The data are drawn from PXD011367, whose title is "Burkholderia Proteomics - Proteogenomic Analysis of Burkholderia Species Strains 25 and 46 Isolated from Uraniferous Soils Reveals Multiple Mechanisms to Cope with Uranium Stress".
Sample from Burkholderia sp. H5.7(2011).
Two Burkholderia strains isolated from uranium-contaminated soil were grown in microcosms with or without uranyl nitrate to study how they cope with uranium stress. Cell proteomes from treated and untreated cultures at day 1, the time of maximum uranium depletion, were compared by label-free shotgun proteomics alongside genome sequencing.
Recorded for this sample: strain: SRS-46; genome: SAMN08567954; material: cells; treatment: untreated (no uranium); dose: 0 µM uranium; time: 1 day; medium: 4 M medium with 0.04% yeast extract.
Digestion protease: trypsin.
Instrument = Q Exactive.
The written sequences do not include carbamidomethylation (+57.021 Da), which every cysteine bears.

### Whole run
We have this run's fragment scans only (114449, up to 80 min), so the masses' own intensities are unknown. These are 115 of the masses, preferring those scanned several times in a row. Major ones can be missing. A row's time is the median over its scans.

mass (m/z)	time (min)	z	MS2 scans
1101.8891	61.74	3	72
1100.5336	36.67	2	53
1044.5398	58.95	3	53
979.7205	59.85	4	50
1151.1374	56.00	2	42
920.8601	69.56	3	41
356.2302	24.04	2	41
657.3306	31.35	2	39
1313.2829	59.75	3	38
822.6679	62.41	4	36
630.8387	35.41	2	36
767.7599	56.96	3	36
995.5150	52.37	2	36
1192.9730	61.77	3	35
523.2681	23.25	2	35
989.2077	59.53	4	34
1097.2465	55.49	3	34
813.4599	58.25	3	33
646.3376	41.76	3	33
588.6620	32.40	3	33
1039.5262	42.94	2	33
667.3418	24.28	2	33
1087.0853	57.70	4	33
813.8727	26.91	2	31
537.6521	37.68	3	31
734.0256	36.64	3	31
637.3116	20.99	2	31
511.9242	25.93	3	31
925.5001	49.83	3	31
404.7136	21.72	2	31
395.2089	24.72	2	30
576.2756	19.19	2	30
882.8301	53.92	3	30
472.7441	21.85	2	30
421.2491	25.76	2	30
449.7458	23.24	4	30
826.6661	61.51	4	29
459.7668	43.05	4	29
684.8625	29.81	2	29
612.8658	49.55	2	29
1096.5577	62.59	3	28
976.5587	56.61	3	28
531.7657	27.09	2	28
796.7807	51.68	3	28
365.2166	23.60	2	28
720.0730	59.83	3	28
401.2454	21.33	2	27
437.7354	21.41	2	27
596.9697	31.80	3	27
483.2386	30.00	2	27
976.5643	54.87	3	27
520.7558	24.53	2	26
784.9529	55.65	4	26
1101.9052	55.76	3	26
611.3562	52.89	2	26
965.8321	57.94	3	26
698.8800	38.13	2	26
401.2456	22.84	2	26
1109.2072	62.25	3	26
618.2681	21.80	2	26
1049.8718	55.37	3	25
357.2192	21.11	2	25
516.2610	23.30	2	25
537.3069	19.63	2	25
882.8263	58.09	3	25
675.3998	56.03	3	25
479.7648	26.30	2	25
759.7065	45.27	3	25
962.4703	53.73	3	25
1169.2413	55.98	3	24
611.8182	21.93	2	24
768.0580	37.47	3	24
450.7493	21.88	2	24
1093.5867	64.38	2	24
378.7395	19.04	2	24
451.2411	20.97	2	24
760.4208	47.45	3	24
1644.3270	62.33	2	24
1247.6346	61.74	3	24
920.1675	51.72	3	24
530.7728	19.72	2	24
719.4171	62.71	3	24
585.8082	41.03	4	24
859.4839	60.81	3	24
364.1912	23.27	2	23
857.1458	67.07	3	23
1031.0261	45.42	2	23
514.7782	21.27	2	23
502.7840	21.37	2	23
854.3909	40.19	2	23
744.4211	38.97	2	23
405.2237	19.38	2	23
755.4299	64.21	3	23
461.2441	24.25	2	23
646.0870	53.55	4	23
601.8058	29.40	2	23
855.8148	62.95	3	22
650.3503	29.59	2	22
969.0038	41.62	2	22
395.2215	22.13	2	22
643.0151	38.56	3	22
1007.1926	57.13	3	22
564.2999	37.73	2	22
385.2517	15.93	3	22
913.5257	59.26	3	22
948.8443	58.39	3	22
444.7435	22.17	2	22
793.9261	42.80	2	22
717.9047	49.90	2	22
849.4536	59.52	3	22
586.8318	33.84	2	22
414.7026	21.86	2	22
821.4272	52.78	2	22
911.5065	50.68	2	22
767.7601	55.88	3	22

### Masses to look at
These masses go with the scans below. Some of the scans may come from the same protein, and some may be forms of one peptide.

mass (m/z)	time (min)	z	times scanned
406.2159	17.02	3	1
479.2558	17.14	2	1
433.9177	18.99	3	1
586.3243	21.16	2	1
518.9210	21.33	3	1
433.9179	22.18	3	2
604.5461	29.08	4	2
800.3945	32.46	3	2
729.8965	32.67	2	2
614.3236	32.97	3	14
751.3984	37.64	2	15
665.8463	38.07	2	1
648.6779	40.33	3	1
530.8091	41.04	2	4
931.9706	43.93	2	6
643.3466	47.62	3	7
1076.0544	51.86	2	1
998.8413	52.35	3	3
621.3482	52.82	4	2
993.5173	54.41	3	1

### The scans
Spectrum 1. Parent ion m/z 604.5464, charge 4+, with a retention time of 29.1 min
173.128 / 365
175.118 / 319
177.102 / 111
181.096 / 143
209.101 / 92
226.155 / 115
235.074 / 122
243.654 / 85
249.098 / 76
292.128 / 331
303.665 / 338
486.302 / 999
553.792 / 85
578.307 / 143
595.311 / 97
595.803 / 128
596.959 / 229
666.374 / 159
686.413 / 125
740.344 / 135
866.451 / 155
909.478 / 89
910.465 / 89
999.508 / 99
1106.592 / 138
Match: YQM(ox)SASPDTSPKPHDASIPITR
Estimated confidence: strong, 90%
Other candidates: none
From: DUF2782 domain-containing protein (WL73_17080, A0A107EA96, Burkholderia ubonensis)
Assigned peaks:
y1 175.118
int PK 226.155
int M(ox)S 235.074
y4²⁺ 243.654
b2 292.128
y4 486.302
y12²⁺ 666.374
y6 686.413
y16²⁺ 866.451
y10 1106.592

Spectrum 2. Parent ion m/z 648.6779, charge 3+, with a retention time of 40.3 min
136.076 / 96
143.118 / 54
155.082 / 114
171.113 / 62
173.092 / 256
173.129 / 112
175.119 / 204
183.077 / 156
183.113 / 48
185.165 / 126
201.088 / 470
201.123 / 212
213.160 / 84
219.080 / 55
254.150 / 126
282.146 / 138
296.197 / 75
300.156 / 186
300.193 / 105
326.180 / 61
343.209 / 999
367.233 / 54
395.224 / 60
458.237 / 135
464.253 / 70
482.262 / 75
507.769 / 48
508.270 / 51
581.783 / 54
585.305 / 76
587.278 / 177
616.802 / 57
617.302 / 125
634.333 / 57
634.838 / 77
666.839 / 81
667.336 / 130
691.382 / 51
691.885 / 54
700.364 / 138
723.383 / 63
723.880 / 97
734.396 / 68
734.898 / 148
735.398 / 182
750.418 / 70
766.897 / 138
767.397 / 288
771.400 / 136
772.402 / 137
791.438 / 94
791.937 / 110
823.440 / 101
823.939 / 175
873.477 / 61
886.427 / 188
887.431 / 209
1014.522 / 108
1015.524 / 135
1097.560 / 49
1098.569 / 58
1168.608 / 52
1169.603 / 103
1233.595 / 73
Match: EAVLSLVAM(ox)KDALEDPAR
Estimated confidence: very strong, 99%
Other candidates: none
From: Dihydrolipoyllysine-residue succinyltransferase component of 2-oxoglutarate dehydrogenase complex (CO711_16330, A0ABM6NWN0, Burkholderia cepacia)
Assigned peaks:
int AV-CO 143.118
int AV 171.113
a2 173.092
int LS-CO 173.129
y1 175.119
b2-H2O 183.077
int LS-H2O 183.113
int VL-CO 185.165
b2 201.088
int LS 201.123
int VL 213.160
int AM(ox) 219.080
b3-H2O 282.146
b3 300.156
int VLS 300.193
y3-NH3 326.180
y3 343.209
y4 458.237
b5-H2O 482.262
y9²⁺ 507.769
y9²⁺+i 508.270
y5 587.278
y11²⁺ 616.802
y6 700.364
y7 771.400
y7+i 772.402
y8 886.427
y8+i 887.431
y9 1014.522
y9+i 1015.524
y10-CH4SO 1097.560
y10-CH4SO+i 1098.569

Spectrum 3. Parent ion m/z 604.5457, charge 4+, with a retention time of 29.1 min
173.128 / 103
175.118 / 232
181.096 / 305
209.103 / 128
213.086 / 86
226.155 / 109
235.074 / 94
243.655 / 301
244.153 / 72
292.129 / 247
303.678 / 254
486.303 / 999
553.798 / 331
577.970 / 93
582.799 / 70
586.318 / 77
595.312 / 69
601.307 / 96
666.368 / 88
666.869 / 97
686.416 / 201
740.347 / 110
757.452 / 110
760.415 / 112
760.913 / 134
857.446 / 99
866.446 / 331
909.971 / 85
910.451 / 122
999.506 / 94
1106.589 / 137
Same precursor as scan 1 and at about the same time. Shared peaks include scan 1's b2, y1, y4, y4²⁺, y6, y10, y12²⁺ and y16²⁺.
Match: YQM(ox)SASPDTSPKPHDASIPITR
Estimated confidence: strong, 90%
Other candidates: none
From: DUF2782 domain-containing protein (WL73_17080, A0A107EA96, Burkholderia ubonensis)
Assigned peaks:
y1 175.118
int PD 213.086
int PK 226.155
int M(ox)S 235.074
y4²⁺ 243.655
b2 292.129
y4 486.303
y10²⁺ 553.798
y16³⁺ 577.970
y12²⁺ 666.368
y12²⁺+i 666.869
y6 686.416
y7 757.452
y14²⁺ 760.415
y14²⁺+i 760.913
y16-H2O²⁺ 857.446
y16²⁺ 866.446
y17²⁺ 909.971
y10 1106.589

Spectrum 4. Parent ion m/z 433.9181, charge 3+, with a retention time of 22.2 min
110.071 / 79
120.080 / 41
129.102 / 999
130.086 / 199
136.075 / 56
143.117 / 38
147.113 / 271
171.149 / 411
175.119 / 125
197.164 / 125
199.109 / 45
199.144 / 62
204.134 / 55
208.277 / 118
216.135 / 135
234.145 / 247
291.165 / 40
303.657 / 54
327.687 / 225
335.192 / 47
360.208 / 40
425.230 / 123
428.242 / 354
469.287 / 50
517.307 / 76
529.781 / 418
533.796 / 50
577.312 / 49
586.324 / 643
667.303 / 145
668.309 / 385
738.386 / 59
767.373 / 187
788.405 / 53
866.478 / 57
Match: KINRPGAEVTSK
Estimated confidence: very strong, 99%
Other candidates: none
From: DUF2782 domain-containing protein (WL73_17080, A0A107EA96, Burkholderia ubonensis)
Assigned peaks:
y1-H2O 129.102
y1-NH3 130.086
y1 147.113
y2-H2O 216.135
y2 234.145
y3 335.192
b8-NH3²⁺ 425.230
parent-NH3³⁺ 428.242
y10²⁺ 529.781
b10²⁺ 533.796
b11²⁺ 577.312
y11²⁺ 586.324
y8 788.405
b8 866.478

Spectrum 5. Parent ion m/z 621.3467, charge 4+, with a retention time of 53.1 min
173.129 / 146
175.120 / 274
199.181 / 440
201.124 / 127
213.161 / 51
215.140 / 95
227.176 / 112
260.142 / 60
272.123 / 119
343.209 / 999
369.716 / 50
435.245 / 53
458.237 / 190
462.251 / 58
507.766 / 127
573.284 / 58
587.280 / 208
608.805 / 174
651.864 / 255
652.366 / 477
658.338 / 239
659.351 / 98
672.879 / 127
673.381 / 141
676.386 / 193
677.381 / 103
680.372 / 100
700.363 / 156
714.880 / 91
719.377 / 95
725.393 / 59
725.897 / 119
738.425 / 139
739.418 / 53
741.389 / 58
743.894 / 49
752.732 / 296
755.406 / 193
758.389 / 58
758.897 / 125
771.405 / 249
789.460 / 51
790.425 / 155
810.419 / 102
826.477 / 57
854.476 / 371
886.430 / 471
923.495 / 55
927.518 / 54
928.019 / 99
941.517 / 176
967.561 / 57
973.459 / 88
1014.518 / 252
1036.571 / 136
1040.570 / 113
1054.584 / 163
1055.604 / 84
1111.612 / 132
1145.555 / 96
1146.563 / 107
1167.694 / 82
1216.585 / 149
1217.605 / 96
Compared with scan 2, this peptide measures about 538.35 Da heavier. Shared peaks include that scan's y3, y4, y5, y6, y7, y8, y9 and y9²⁺.
Match: IIDGREAVLSLVAMKDALEDPAR
Estimated confidence: strong, 90%
Other candidates: none
From: Dihydrolipoyllysine-residue succinyltransferase component of 2-oxoglutarate dehydrogenase complex (CO711_16330, A0ABM6NWN0, Burkholderia cepacia)
Assigned peaks:
int LS-CO 173.129
y1 175.120
a2 199.181
int LS 201.124
int VL 213.161
b2 227.176
int MK 260.142
y3 343.209
y4 458.237
y9²⁺ 507.766
y10²⁺ 573.284
y5 587.280
y11²⁺ 608.805
y12²⁺ 658.338
y6 700.363
y13²⁺ 714.880
y21³⁺ 752.732
b7 755.406
y14²⁺ 758.389
y7 771.405
y22³⁺ 790.425
a8 826.477
b8 854.476
y8 886.430
b9 967.561
y9 1014.518
b10-H2O 1036.571
b10 1054.584
y10 1145.555
y10+i 1146.563
b11 1167.694
y11 1216.585

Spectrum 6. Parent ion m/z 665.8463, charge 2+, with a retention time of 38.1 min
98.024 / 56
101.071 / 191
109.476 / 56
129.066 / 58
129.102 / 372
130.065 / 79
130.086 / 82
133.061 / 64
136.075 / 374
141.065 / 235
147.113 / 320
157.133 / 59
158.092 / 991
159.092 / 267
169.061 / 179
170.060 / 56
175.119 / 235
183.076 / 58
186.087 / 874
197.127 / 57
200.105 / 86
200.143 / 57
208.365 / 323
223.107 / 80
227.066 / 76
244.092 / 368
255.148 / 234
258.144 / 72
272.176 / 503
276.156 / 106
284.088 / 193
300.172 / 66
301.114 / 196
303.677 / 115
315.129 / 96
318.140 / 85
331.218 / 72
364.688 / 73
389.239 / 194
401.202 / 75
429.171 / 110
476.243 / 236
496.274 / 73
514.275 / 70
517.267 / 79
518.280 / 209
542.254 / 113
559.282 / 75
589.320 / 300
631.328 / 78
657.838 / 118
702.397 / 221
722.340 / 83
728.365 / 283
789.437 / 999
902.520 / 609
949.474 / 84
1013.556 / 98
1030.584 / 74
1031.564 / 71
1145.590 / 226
Match: NADQLSLAEIEK
Estimated confidence: very strong, 99%
Other candidates: none
From: Dihydrolipoyllysine-residue succinyltransferase component of 2-oxoglutarate dehydrogenase complex (CO711_16330, A0ABM6NWN0, Burkholderia cepacia)
Assigned peaks:
Q immonium 101.071
y1-H2O 129.102
y1-NH3 130.086
y1 147.113
a2 158.092
b2-NH3 169.061
b2 186.087
int DQ 244.092
y2-H2O 258.144
y2 276.156
b3-NH3 284.088
b3 301.114
int ADQ 315.129
y3 389.239
int SLAE 401.202
b4 429.171
y4 518.280
b5 542.254
y5 589.320
y6 702.397
y7 789.437
y8 902.520
y9-NH3 1013.556
y9 1030.584
y10 1145.590

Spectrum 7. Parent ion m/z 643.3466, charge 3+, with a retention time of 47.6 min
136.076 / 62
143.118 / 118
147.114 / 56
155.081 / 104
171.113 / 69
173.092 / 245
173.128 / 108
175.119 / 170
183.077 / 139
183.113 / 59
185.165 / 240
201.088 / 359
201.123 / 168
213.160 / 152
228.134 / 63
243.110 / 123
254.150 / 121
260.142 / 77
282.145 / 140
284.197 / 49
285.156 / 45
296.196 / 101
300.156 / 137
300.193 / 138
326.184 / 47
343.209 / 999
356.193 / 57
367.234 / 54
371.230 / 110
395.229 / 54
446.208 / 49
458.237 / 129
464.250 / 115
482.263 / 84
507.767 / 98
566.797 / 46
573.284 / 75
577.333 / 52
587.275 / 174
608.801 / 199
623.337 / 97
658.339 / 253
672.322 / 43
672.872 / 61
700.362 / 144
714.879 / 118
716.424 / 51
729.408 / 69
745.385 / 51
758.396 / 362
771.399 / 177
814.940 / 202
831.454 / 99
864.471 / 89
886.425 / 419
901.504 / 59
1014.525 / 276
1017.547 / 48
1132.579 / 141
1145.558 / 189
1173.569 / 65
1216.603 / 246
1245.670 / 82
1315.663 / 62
Relative to scan 2, this peptide measures about 15.99 Da lighter. Recurring here: scan 2's y3, y4, y5, y6, y7, y8, y9 and y9²⁺. Moved by the same mass, divided by the ion's charge: scan 2's y11²⁺ to 608.801.
Match: EAVLSLVAMKDALEDPAR
Estimated confidence: very strong, 99%
Other candidates: none
From: Dihydrolipoyllysine-residue succinyltransferase component of 2-oxoglutarate dehydrogenase complex (CO711_16330, A0ABM6NWN0, Burkholderia cepacia)
Assigned peaks:
int AV-CO 143.118
int AV 171.113
a2 173.092
int LS-CO 173.128
y1 175.119
b2-H2O 183.077
int LS-H2O 183.113
int VL-CO 185.165
b2 201.088
int LS 201.123
int VL 213.160
int MK 260.142
b3-H2O 282.145
int AVL 284.197
b3 300.156
int VLS 300.193
y3-NH3 326.184
y3 343.209
int AVLS 371.230
b4-H2O 395.229
int AMKD 446.208
y4 458.237
b5-H2O 482.263
y9²⁺ 507.767
y10²⁺ 573.284
y5 587.275
y11²⁺ 608.801
y12²⁺ 658.339
y6 700.362
y13²⁺ 714.879
y14²⁺ 758.396
y7 771.399
y15²⁺ 814.940
y16²⁺ 864.471
y8 886.425
y9 1014.525
y10 1145.558
y11 1216.603
y12 1315.663
Likely co-fragmented peptide: AGVNQIVIDSVDDLKAAAK (3+, m/z 643.02): y1 147.114, b3 228.134, y8 831.454, y11 1132.579, y12 1245.670

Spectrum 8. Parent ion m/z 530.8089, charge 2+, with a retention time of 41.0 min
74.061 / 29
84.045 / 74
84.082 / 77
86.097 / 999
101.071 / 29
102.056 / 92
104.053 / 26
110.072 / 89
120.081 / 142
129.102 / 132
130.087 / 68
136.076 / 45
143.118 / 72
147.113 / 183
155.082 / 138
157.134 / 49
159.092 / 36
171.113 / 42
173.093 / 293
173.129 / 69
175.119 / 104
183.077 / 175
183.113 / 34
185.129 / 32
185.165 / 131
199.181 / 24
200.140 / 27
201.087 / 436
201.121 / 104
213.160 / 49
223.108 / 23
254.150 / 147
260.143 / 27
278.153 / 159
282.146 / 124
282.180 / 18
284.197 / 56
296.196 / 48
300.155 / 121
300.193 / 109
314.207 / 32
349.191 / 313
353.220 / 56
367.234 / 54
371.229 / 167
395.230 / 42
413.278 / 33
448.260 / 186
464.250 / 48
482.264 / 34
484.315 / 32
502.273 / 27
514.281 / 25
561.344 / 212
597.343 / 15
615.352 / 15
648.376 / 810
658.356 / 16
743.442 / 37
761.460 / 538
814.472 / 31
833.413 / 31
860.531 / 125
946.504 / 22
Compared with scan 7, this peptide measures about 867.41 Da lighter. Recurring here: that scan's b2 and b3. Shifted by that mass: scan 7's y9 to 147.113 (y1 here), y11 to 349.191 (y3 here), y12 to 448.260 (y4 here).
Match: EAVLSLVAMK
Estimated confidence: very strong, 99%
Other candidates: none
From: Dihydrolipoyllysine-residue succinyltransferase component of 2-oxoglutarate dehydrogenase complex (CO711_16330, A0ABM6NWN0, Burkholderia cepacia)
Assigned peaks:
E-H2O immonium 84.045
K-NH3 immonium 84.082
L/I immonium 86.097
a1 102.056
M immonium 104.053
y1-H2O 129.102
y1-NH3 130.087
int AV-CO 143.118
y1 147.113
int AV 171.113
a2 173.093
b2-H2O 183.077
int VL-CO 185.165
b2 201.087
int VL 213.160
y2-H2O 260.143
y2 278.153
b3-H2O 282.146
int VLS-H2O 282.180
int AVL 284.197
int LSL-H2O 296.196
b3 300.155
int VLS 300.193
int LSL 314.207
y3 349.191
int AVLS 371.229
b4-H2O 395.230
int VLSL 413.278
y4 448.260
b5-H2O 482.264
y5 561.344
y6 648.376
y7-H2O 743.442
y7 761.460
y8 860.531

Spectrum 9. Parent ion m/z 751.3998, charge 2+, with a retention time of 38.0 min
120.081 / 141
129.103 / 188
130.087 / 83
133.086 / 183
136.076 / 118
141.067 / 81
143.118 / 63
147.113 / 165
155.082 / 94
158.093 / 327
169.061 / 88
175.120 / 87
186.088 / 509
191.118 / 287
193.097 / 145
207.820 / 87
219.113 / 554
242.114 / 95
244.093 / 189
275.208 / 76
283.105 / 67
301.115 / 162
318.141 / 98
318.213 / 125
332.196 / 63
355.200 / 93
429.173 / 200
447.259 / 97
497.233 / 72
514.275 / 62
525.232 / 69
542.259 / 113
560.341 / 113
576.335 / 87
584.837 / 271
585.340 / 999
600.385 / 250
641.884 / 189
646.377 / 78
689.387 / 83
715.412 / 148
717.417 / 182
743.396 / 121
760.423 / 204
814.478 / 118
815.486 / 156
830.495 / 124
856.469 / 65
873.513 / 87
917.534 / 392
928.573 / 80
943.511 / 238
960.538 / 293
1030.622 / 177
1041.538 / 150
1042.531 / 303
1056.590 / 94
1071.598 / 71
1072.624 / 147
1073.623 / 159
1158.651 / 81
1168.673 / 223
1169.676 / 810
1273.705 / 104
Compared with scan 6, the neutral mass is about 171.11 Da heavier. Shared peaks include scan 6's b2, b3, b4, b5 and y1. Moved by the same mass: that scan's y2 to 447.259 (y3 here), y3 to 560.341 (y4 here), y4 to 689.387 (y5 here), y5 to 760.423 (y6 here), y6 to 873.513 (y7 here).
Match: NADQLSLAEIEK(carb)K
Estimated confidence: strong, 90%
Other candidates: none
From: Dihydrolipoyllysine-residue succinyltransferase component of 2-oxoglutarate dehydrogenase complex (CO711_16330, A0ABM6NWN0, Burkholderia cepacia)
Assigned peaks:
y1-H2O 129.103
y1-NH3 130.087
y1 147.113
a2 158.093
b2-NH3 169.061
b2 186.088
b3-H2O 283.105
b3 301.115
y2 318.213
b4 429.173
y3 447.259
b5-NH3 525.232
b5 542.259
y4 560.341
y5 689.387
y6-NH3 743.396
y6 760.423
y7 873.513
y8-NH3 943.511
y8 960.538
y9-NH3 1056.590
y9 1073.623

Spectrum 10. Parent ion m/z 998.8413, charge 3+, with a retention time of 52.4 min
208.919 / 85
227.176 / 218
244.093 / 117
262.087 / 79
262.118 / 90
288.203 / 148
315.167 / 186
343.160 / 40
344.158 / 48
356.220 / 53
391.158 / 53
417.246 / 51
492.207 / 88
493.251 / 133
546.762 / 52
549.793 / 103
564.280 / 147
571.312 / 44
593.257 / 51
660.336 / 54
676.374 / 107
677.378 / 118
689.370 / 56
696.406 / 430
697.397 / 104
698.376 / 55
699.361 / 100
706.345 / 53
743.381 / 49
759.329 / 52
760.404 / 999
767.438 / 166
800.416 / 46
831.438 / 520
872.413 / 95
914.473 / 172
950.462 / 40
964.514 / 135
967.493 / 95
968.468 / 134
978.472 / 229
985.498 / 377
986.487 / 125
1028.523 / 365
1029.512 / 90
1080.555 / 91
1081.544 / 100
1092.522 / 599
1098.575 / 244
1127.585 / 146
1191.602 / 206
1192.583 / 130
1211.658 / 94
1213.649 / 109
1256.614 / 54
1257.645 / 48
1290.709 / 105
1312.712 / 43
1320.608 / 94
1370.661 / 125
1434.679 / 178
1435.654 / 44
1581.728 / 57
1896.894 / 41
Match: LLESQQTNAILTTFNEVNM(ox)APVM(ox)ELR
Estimated confidence: very strong, 99%
Other candidates: none
From: Dihydrolipoyllysine-residue succinyltransferase component of 2-oxoglutarate dehydrogenase complex (CO711_16330, A0ABM6NWN0, Burkholderia cepacia)
Assigned peaks:
b2 227.176
int NE 244.093
int NM(ox) 262.087
int FN 262.118
y2 288.203
int NEV 343.160
int SQQ 344.158
b3 356.220
y3 417.246
int TFNE 492.207
y9²⁺ 546.762
y4 564.280
b5 571.312
y6-CH4SO 696.406
b6 699.361
y6-NH3 743.381
y6 760.404
y7-CH4SO 767.438
b7 800.416
y7 831.438
b8 914.473
b9-H2O 967.493
b9-NH3 968.468
y8 978.472
b9 985.498
y9-CH4SO 1028.523
b10-H2O 1080.555
b10-NH3 1081.544
y9 1092.522
b10 1098.575
y10-CH4SO 1127.585
y10 1191.602
b11 1211.658
b12 1312.712
y11 1320.608
y12 1434.679
y13 1581.728
y16 1896.894

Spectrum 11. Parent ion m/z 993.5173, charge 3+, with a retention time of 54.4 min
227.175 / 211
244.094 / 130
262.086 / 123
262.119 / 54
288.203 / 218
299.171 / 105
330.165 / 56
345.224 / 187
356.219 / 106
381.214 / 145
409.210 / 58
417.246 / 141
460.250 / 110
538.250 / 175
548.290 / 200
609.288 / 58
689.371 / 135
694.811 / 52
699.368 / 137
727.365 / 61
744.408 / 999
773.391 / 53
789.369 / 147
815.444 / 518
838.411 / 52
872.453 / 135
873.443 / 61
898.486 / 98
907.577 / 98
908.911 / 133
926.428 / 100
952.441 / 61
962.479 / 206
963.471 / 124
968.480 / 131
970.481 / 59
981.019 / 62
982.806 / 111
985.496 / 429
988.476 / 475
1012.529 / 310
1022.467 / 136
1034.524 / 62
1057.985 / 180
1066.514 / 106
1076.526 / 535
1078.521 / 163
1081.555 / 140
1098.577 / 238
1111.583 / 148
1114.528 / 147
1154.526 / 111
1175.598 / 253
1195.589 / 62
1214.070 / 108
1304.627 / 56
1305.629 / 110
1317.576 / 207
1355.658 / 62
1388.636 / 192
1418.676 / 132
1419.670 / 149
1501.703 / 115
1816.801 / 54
Relative to scan 10, this peptide measures about 15.97 Da lighter. Shared peaks include that scan's b2, b3, b6, b9, b10, y2 and y3. Moved by the same mass: scan 10's y8 to 962.479, y9 to 1076.526, y11 to 1304.627, y12 to 1418.676.
Match: LLESQQTNAILTTFNEVNM(ox)APVMELR
Estimated confidence: strong, 90%
Other candidates: none
From: Dihydrolipoyllysine-residue succinyltransferase component of 2-oxoglutarate dehydrogenase complex (CO711_16330, A0ABM6NWN0, Burkholderia cepacia)
Assigned peaks:
b2 227.175
int NE 244.094
int NM(ox) 262.086
int FN 262.119
y2 288.203
int NAI 299.171
int LES 330.165
b3 356.219
y3 417.246
y4 548.290
b6 699.368
y6 744.408
y7 815.444
y8-CH4SO 898.486
y8 962.479
b9 985.496
y9-CH4SO 1012.529
y9 1076.526
b10-NH3 1081.555
b10 1098.577
y10 1175.598
y21-H2O²⁺ 1195.589
y11 1304.627
y12 1418.676
y12+i 1419.670

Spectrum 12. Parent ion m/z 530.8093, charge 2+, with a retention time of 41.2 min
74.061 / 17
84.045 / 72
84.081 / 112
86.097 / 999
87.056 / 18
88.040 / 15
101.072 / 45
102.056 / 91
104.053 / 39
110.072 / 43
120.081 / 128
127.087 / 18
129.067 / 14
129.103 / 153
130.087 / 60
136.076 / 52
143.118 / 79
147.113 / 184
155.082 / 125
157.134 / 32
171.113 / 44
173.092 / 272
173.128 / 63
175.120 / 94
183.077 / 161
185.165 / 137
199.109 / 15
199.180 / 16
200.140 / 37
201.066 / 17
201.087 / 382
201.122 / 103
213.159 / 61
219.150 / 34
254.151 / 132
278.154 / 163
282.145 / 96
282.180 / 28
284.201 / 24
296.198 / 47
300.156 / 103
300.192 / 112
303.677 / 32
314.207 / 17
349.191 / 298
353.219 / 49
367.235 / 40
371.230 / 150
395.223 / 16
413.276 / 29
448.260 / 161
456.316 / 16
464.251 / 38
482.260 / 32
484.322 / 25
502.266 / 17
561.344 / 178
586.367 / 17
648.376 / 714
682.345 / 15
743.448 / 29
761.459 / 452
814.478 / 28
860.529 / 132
Same precursor as scan 8 and at about the same time. The peaks in common include that scan's y1, y2, y3, y4, y5, y6, y7 and y8.
Match: EAVLSLVAMK
Estimated confidence: very strong, 99%
Other candidates: none
From: Dihydrolipoyllysine-residue succinyltransferase component of 2-oxoglutarate dehydrogenase complex (CO711_16330, A0ABM6NWN0, Burkholderia cepacia)
Assigned peaks:
E-H2O immonium 84.045
K-NH3 immonium 84.081
L/I immonium 86.097
a1 102.056
M immonium 104.053
y1-H2O 129.103
y1-NH3 130.087
int AV-CO 143.118
y1 147.113
int AV 171.113
a2 173.092
int LS-CO 173.128
b2-H2O 183.077
int VL-CO 185.165
b2 201.087
int LS 201.122
int VL 213.159
y2 278.154
b3-H2O 282.145
int VLS-H2O 282.180
int LSL-H2O 296.198
b3 300.156
int VLS 300.192
int LSL 314.207
y3 349.191
int AVLS 371.230
int VLSL 413.276
y4 448.260
b5-H2O 482.260
y5 561.344
y6 648.376
y7-H2O 743.448
y7 761.459
y8 860.529

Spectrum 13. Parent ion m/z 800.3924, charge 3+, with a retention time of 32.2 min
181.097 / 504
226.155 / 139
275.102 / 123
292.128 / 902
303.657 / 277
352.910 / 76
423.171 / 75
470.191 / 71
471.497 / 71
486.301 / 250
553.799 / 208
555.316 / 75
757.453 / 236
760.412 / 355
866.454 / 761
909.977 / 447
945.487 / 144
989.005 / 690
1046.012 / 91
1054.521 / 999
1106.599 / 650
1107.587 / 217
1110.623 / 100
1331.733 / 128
Compared with scan 3, the neutral mass is about 16.00 Da lighter. Shared peaks include scan 3's b2, y4, y7, y10, y10²⁺, y14²⁺, y16²⁺ and y17²⁺.
Match: YQMSASPDTSPKPHDASIPITR
Estimated confidence: strong, 90%
Other candidates: none
From: DUF2782 domain-containing protein (WL73_17080, A0A107EA96, Burkholderia ubonensis)
Assigned peaks:
int PK 226.155
b2-NH3 275.102
b2 292.128
b3 423.171
y4 486.301
y10²⁺ 553.799
y7 757.453
y14²⁺ 760.412
y16²⁺ 866.454
y17²⁺ 909.977
y18²⁺ 945.487
y19²⁺ 989.005
y20-NH3²⁺ 1046.012
y20²⁺ 1054.521
y10 1106.599
y12 1331.733

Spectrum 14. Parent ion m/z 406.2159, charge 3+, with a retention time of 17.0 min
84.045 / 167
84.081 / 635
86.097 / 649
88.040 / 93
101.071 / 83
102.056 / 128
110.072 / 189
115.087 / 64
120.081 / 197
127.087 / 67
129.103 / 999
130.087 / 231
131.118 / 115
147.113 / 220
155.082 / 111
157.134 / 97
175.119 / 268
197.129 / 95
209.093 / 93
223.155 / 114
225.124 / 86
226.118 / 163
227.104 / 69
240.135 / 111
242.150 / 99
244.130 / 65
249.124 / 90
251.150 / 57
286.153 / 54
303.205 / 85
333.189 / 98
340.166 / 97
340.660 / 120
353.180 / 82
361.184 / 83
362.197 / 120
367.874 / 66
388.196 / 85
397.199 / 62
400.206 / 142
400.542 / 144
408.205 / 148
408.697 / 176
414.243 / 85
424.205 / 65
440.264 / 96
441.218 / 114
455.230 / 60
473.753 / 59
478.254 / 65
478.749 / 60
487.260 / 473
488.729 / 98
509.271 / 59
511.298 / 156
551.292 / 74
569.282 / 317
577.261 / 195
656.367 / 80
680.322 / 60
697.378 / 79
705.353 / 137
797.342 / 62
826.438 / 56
Match: DKFEKEHGVK
Estimated confidence: very strong, 99%
Other candidates: none
From: Dihydrolipoyllysine-residue succinyltransferase component of 2-oxoglutarate dehydrogenase complex (CO711_16330, A0ABM6NWN0, Burkholderia cepacia)
Assigned peaks:
E-H2O immonium 84.045
K-NH3 immonium 84.081
a1 88.040
E immonium 102.056
H immonium 110.072
F immonium 120.081
y1-H2O 129.103
y1-NH3 130.087
y1 147.113
b2-H2O 226.118
b2-NH3 227.104
b2 244.130
y3 303.205
y9³⁺ 367.874
parent-NH3³⁺ 400.542
y4 440.264
y8-H2O²⁺ 478.254
y8-NH3²⁺ 478.749
y8²⁺ 487.260
y5-H2O 551.292
y7 826.438

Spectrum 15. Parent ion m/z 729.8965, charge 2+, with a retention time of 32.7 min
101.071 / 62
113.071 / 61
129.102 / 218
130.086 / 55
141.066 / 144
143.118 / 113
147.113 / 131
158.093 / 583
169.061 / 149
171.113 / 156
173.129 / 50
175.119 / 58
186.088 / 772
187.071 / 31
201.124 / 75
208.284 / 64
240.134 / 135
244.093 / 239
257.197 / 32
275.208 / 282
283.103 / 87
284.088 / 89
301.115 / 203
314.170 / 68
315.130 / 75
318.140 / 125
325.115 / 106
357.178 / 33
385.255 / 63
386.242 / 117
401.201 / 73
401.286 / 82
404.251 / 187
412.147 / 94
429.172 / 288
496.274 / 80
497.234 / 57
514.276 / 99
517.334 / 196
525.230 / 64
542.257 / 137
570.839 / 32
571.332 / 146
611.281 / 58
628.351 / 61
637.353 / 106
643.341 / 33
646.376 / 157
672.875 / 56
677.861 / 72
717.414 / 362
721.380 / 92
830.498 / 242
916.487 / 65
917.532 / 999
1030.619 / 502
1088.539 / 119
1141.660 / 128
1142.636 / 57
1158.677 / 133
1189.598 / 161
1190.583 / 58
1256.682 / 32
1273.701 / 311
Compared with scan 9, the neutral mass is about 43.01 Da lighter. Recurring here: that scan's b2, b3, b4, b5 and y1. Moved by the same mass: scan 9's y2 to 275.208, y3 to 404.251, y4 to 517.334, y5 to 646.376, y6 to 717.414.
Match: NADQLSLAEIEKK
Estimated confidence: very strong, 99%
Other candidates: none
From: Dihydrolipoyllysine-residue succinyltransferase component of 2-oxoglutarate dehydrogenase complex (CO711_16330, A0ABM6NWN0, Burkholderia cepacia)
Assigned peaks:
Q immonium 101.071
y1-H2O 129.102
y1-NH3 130.086
y1 147.113
a2 158.093
b2-NH3 169.061
int LS-CO 173.129
b2 186.088
int AD 187.071
int LS 201.124
int DQ 244.093
y2-H2O 257.197
y2 275.208
b3-H2O 283.103
b3-NH3 284.088
b3 301.115
int LAE 314.170
int ADQ 315.130
int DQL 357.178
y3-H2O 386.242
int SLAE 401.201
y3 404.251
b4-NH3 412.147
b4 429.172
y4 517.334
b5-NH3 525.230
b5 542.257
y10-H2O²⁺ 570.839
y10-NH3²⁺ 571.332
b6-H2O 611.281
y11-H2O²⁺ 628.351
y11²⁺ 637.353
y5 646.376
y12²⁺ 672.875
y6 717.414
parent-NH3²⁺ 721.380
y7 830.498
y8 917.532
y9 1030.619
y10 1158.677
y11-NH3 1256.682
y11 1273.701

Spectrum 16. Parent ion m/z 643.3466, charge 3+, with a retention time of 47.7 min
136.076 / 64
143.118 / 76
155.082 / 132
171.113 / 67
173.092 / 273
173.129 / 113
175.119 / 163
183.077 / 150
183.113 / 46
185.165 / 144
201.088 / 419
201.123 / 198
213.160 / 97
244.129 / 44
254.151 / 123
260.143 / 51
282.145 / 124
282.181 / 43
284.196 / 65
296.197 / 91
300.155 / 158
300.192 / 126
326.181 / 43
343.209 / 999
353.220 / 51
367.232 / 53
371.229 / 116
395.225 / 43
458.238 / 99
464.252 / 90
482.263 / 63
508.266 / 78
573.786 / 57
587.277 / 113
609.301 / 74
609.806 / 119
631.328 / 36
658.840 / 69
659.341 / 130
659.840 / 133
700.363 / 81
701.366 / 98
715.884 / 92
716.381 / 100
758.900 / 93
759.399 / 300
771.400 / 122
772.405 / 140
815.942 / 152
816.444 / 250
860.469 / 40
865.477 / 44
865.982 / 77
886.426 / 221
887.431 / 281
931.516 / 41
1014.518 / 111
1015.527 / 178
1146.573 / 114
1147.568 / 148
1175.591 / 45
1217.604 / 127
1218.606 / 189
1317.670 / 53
Same precursor as scan 7 and at about the same time. Shared peaks include that scan's y1, y3, y4, y5, y6, y7, y8 and y9.
Match: EAVLSLVAMKDALEDPAR
Estimated confidence: very strong, 99%
Other candidates: none
From: Dihydrolipoyllysine-residue succinyltransferase component of 2-oxoglutarate dehydrogenase complex (CO711_16330, A0ABM6NWN0, Burkholderia cepacia)
Assigned peaks:
a2 173.092
y1 175.119
b2-H2O 183.077
b2 201.088
b3-H2O 282.145
int VLS-H2O 282.181
int AVL 284.196
b3 300.155
int VLS 300.192
y3-NH3 326.181
y3 343.209
int AVLS 371.229
b4-H2O 395.225
y4 458.238
b5-H2O 482.263
y5 587.277
y6 700.363
y7 771.400
y8 886.426
y9 1014.518

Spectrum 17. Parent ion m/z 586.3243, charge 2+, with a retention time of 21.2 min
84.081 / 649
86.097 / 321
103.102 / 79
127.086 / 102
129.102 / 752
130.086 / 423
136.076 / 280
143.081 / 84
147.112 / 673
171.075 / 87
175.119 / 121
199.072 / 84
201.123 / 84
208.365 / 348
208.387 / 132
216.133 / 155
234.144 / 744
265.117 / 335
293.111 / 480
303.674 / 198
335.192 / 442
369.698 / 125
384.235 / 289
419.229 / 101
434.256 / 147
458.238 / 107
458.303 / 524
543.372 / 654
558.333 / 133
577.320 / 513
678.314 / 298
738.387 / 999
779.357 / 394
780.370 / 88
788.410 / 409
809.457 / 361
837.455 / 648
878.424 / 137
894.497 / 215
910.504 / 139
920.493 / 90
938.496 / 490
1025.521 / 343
Compared with scan 4, the neutral mass is about 128.10 Da lighter. Recurring here: that scan's y1, y2, y3 and y8. Shifted by that mass: scan 4's b8 to 738.387 (b7 here).
Match: INRPGAEVTSK
Estimated confidence: very strong, 99%
Other candidates: none
From: DUF2782 domain-containing protein (WL73_17080, A0A107EA96, Burkholderia ubonensis)
Assigned peaks:
K-NH3 immonium 84.081
L/I immonium 86.097
y1-H2O 129.102
y1-NH3 130.086
y1 147.112
int VT 201.123
y2-H2O 216.133
y2 234.144
y3 335.192
b7²⁺ 369.698
b3 384.235
b8²⁺ 419.229
y4 434.256
parent-H2O²⁺ 577.320
b7 738.387
y8 788.410
a8 809.457
b8 837.455
a9 910.504
b9-H2O 920.493
b9 938.496
b10 1025.521

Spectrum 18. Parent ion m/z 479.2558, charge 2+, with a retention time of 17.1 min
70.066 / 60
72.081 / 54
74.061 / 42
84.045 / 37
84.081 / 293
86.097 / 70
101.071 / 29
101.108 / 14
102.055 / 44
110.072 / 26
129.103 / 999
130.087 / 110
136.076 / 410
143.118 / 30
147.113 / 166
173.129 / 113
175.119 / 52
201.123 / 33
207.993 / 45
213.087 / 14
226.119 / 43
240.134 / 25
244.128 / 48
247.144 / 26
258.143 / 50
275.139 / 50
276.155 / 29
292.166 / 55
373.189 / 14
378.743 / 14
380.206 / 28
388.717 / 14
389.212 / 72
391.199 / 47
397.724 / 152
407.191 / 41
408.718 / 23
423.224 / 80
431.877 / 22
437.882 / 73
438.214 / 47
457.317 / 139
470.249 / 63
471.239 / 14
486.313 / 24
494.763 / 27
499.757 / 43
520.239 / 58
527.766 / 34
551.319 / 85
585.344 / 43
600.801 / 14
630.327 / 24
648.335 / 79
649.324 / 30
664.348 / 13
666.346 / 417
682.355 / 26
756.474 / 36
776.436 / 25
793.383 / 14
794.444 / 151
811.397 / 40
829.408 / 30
Match: YKDKFEK
Estimated confidence: very strong, 99%
Other candidates: none
From: Dihydrolipoyllysine-residue succinyltransferase component of 2-oxoglutarate dehydrogenase complex (CO711_16330, A0ABM6NWN0, Burkholderia cepacia)
Assigned peaks:
E-H2O immonium 84.045
K-NH3 immonium 84.081
K immonium 101.108
E immonium 102.055
y1-H2O 129.103
y1-NH3 130.087
Y immonium 136.076
y1 147.113
int KD 244.128
y2-H2O 258.143
b2-NH3 275.139
y2 276.155
b2 292.166
y6-H2O²⁺ 388.717
y6-NH3²⁺ 389.212
int DKF 391.199
y6²⁺ 397.724
b3 407.191
y3 423.224
parent-H2O²⁺ 470.249
int DKFE 520.239
y4 551.319
y5-H2O 648.335
y5-NH3 649.324
b5-H2O 664.348
y5 666.346
b5 682.355
y6-H2O 776.436
b6-H2O 793.383
y6 794.444
b6 811.397

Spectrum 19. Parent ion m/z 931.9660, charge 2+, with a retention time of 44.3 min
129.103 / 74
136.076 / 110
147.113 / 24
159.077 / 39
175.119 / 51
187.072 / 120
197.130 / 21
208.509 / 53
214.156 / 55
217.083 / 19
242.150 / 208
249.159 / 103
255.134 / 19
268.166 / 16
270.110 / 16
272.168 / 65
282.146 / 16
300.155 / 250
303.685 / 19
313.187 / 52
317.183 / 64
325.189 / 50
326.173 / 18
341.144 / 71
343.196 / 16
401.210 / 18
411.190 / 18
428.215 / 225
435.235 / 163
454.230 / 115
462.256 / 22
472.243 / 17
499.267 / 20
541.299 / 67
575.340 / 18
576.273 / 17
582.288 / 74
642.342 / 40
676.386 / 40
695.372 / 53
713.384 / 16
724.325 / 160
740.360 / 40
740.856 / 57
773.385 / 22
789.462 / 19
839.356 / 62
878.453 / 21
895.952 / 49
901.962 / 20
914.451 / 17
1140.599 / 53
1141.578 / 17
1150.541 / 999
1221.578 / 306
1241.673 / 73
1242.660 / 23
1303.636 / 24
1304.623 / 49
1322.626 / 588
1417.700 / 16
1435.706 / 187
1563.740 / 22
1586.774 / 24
Match: DALQITAPTLDPSDYSR
Estimated confidence: very strong, 99%
Other candidates: none
From: HAD family hydrolase (DPR02_12175, A0AAQ0FD51, Burkholderia cepacia)
Assigned peaks:
Y immonium 136.076
a2 159.077
y1 175.119
b2 187.072
int LQ-CO 214.156
int LQ 242.150
b3-H2O 282.146
b3 300.155
int ALQ 313.187
int QIT-H2O 325.189
int LDP 326.173
int QIT 343.196
b4-NH3 411.190
b4 428.215
b5 541.299
b6 642.342
b7-H2O 695.372
b7 713.384
y6 724.325
y14-H2O²⁺ 773.385
y7 839.356
y10 1150.541
y11 1221.578
y12-H2O 1304.623
y12 1322.626
y13-H2O 1417.700
y13 1435.706
Likely co-fragmented peptide: LYDTETSTYITLTDVK (2+, m/z 931.97): y1 147.113, y4 462.256, y5 575.340, y6 676.386, y14 1586.774

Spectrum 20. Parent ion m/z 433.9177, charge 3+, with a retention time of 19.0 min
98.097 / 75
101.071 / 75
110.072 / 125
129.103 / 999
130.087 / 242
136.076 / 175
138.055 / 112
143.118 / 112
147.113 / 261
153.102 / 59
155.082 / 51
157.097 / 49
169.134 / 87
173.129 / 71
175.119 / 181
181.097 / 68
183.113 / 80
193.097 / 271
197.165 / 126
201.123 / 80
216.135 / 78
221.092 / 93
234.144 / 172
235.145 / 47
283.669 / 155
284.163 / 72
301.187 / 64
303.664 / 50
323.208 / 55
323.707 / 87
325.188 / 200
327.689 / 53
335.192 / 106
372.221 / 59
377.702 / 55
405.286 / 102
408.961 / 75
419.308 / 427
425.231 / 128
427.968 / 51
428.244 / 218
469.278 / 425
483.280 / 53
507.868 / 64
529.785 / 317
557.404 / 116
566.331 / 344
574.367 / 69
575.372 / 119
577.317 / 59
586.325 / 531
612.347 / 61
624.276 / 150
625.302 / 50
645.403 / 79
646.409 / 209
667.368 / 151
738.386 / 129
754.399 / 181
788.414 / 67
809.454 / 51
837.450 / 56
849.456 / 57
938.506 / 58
Same precursor as scan 4, but 3 min earlier. The peaks in common include that scan's b11²⁺, y1, y2, y3, y8, y10²⁺ and y11²⁺.
Match: KINRPGAEVTSK
Estimated confidence: very strong, 99%
Other candidates: none
From: DUF2782 domain-containing protein (WL73_17080, A0A107EA96, Burkholderia ubonensis)
Assigned peaks:
y1-H2O 129.103
y1-NH3 130.087
y1 147.113
y2-H2O 216.135
y2 234.144
y3 335.192
b8-NH3²⁺ 425.231
parent-NH3³⁺ 428.244
b9²⁺ 483.280
y10²⁺ 529.785
b11²⁺ 577.317
y11²⁺ 586.325
y8 788.414
b8-NH3 849.456

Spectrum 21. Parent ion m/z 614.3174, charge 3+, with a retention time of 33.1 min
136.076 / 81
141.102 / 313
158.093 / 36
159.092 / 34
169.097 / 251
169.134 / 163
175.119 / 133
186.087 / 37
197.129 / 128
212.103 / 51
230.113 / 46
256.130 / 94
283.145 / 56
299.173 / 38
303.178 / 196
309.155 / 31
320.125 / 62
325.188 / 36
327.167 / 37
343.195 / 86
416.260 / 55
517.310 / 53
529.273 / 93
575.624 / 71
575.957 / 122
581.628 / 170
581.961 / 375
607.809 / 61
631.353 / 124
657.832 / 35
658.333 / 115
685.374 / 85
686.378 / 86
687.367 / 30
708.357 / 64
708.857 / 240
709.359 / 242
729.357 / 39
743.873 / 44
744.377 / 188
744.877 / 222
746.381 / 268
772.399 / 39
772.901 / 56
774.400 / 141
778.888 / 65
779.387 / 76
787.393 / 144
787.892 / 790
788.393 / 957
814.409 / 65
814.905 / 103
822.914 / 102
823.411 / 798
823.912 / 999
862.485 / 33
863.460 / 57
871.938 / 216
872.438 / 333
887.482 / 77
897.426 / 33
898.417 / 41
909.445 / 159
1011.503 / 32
Match: VPASATTWLNDRPEQR
Estimated confidence: very strong, 99%
Other candidates: none
From: Dihydrolipoyllysine-residue succinyltransferase component of 2-oxoglutarate dehydrogenase complex (CO711_16330, A0ABM6NWN0, Burkholderia cepacia)
Assigned peaks:
y1-NH3 158.093
W immonium 159.092
a2 169.134
y1 175.119
b2 197.129
y2 303.178
y5²⁺ 343.195
y4 529.273
y10²⁺ 657.832
y5 685.374
y11²⁺ 708.357
y12²⁺ 743.873
y13²⁺ 787.393
b8 814.409
y14²⁺ 822.914
y7-NH3 897.426

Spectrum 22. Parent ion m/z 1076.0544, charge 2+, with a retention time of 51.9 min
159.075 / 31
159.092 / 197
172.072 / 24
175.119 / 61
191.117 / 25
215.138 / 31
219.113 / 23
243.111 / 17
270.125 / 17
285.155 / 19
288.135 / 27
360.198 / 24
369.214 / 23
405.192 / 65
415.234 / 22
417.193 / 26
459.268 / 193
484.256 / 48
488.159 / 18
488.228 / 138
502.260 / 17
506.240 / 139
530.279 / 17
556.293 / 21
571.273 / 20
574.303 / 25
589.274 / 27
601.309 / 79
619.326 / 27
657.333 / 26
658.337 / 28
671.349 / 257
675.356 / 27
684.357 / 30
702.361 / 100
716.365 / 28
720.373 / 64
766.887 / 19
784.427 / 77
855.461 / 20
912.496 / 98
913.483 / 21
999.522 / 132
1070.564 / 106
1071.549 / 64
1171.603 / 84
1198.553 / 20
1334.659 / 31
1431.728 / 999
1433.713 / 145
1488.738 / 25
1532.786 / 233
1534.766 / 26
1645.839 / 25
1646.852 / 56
Match: AFWTLTPYTTGGALPDVGAGR
Estimated confidence: very strong, 99%
Other candidates: none
From: Lipoprotein (WJ33_19835, A0A103RPZ7, Burkholderia ubonensis)
Assigned peaks:
int TG 159.075
W immonium 159.092
y1 175.119
a2 191.117
int TL 215.138
b2 219.113
int WT-H2O 270.125
int VGAG 285.155
int WT 288.135
y4 360.198
b3 405.192
y5 459.268
b4-H2O 488.228
b4 506.240
y6-H2O 556.293
y6 574.303
b5-H2O 601.309
b5 619.326
y7 671.349
b6-H2O 702.361
y15²⁺ 716.365
b6 720.373
y16²⁺ 766.887
y8 784.427
y9 855.461
y10 912.496
y12 1070.564
y13 1171.603
y14 1334.659
y15 1431.728
y16 1532.786
y17 1645.839

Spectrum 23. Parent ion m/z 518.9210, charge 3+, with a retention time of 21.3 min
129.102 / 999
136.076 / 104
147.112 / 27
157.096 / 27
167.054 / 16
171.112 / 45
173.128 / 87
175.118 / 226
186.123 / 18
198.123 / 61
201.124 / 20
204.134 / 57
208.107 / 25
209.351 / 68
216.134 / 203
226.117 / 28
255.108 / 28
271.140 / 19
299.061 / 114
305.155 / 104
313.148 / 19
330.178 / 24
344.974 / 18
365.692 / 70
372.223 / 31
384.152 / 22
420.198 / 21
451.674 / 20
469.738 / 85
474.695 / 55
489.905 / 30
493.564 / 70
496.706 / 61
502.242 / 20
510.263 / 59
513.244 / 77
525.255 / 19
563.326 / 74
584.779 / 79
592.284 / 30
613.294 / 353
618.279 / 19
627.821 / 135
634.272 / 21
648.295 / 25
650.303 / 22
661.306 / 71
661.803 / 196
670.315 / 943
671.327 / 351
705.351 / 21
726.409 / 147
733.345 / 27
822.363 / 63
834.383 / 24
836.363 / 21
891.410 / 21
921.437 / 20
Match: SKNGTEVTEYRDR
Estimated confidence: very strong, 99%
Other candidates: none
From: DUF2782 domain-containing protein (WL73_17080, A0A107EA96, Burkholderia ubonensis)
Assigned peaks:
Y immonium 136.076
int VT-CO 173.128
y1 175.118
b2-H2O 198.123
int VT 201.124
b2 216.134
y4²⁺ 305.155
b3-NH3 313.148
b3 330.178
y6²⁺ 420.198
y7²⁺ 469.738
parent-NH3³⁺ 513.244
y8-H2O²⁺ 525.255
y9²⁺ 584.779
y4-NH3 592.284
y10²⁺ 613.294
y11-H2O²⁺ 661.306
y11-NH3²⁺ 661.803
y11²⁺ 670.315
y6-NH3 822.363
y7-NH3 921.437

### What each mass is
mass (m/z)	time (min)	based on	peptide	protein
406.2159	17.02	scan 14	DKFEKEHGVK	Dihydrolipoyllysine-residue succinyltransferase component of 2-oxoglutarate dehydrogenase complex (A0ABM6NWN0)
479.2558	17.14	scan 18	YKDKFEK	Dihydrolipoyllysine-residue succinyltransferase component of 2-oxoglutarate dehydrogenase complex (A0ABM6NWN0)
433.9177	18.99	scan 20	KINRPGAEVTSK	DUF2782 domain-containing protein (A0A107EA96)
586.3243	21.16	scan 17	INRPGAEVTSK	DUF2782 domain-containing protein (A0A107EA96)
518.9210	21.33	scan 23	SKNGTEVTEYRDR	DUF2782 domain-containing protein (A0A107EA96)
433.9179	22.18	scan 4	KINRPGAEVTSK	DUF2782 domain-containing protein (A0A107EA96)
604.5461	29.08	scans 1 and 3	YQM(ox)SASPDTSPKPHDASIPITR	DUF2782 domain-containing protein (A0A107EA96)
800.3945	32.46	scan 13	YQMSASPDTSPKPHDASIPITR	DUF2782 domain-containing protein (A0A107EA96)
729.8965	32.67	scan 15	NADQLSLAEIEKK	Dihydrolipoyllysine-residue succinyltransferase component of 2-oxoglutarate dehydrogenase complex (A0ABM6NWN0)
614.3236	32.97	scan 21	VPASATTWLNDRPEQR	Dihydrolipoyllysine-residue succinyltransferase component of 2-oxoglutarate dehydrogenase complex (A0ABM6NWN0)
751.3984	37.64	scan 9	NADQLSLAEIEK(carb)K	Dihydrolipoyllysine-residue succinyltransferase component of 2-oxoglutarate dehydrogenase complex (A0ABM6NWN0)
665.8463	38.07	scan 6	NADQLSLAEIEK	Dihydrolipoyllysine-residue succinyltransferase component of 2-oxoglutarate dehydrogenase complex (A0ABM6NWN0)
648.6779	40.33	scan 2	EAVLSLVAM(ox)KDALEDPAR	Dihydrolipoyllysine-residue succinyltransferase component of 2-oxoglutarate dehydrogenase complex (A0ABM6NWN0)
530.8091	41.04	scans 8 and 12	EAVLSLVAMK	Dihydrolipoyllysine-residue succinyltransferase component of 2-oxoglutarate dehydrogenase complex (A0ABM6NWN0)
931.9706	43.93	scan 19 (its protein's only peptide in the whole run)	DALQITAPTLDPSDYSR	HAD family hydrolase (A0AAQ0FD51) (rests on one peptide)
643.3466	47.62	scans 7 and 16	EAVLSLVAMKDALEDPAR	Dihydrolipoyllysine-residue succinyltransferase component of 2-oxoglutarate dehydrogenase complex (A0ABM6NWN0)
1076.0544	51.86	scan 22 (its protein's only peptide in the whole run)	AFWTLTPYTTGGALPDVGAGR	Lipoprotein (A0A103RPZ7) (rests on one peptide)
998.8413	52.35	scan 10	LLESQQTNAILTTFNEVNM(ox)APVM(ox)ELR	Dihydrolipoyllysine-residue succinyltransferase component of 2-oxoglutarate dehydrogenase complex (A0ABM6NWN0)
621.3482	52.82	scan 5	IIDGREAVLSLVAMKDALEDPAR	Dihydrolipoyllysine-residue succinyltransferase component of 2-oxoglutarate dehydrogenase complex (A0ABM6NWN0)
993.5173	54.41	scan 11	LLESQQTNAILTTFNEVNM(ox)APVMELR	Dihydrolipoyllysine-residue succinyltransferase component of 2-oxoglutarate dehydrogenase complex (A0ABM6NWN0)

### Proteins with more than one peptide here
- Scans 1, 3, 4, 13, 17, 20 and 23: 4 peptides of DUF2782 domain-containing protein (WL73_17080, A0A107EA96, Burkholderia ubonensis). These scans cover residues 47-58, 74-86 and 102-123 of its 131 residues.
- Scans 2, 5, 6, 7, 8, 9, 10, 11, 12, 14, 15, 16, 18 and 21: 9 peptides of Dihydrolipoyllysine-residue succinyltransferase component of 2-oxoglutarate dehydrogenase complex (CO711_16330, A0ABM6NWN0, Burkholderia cepacia). These scans cover residues 182-197, 211-236, 239-250, 305-317 and 397-419 of its 424 residues.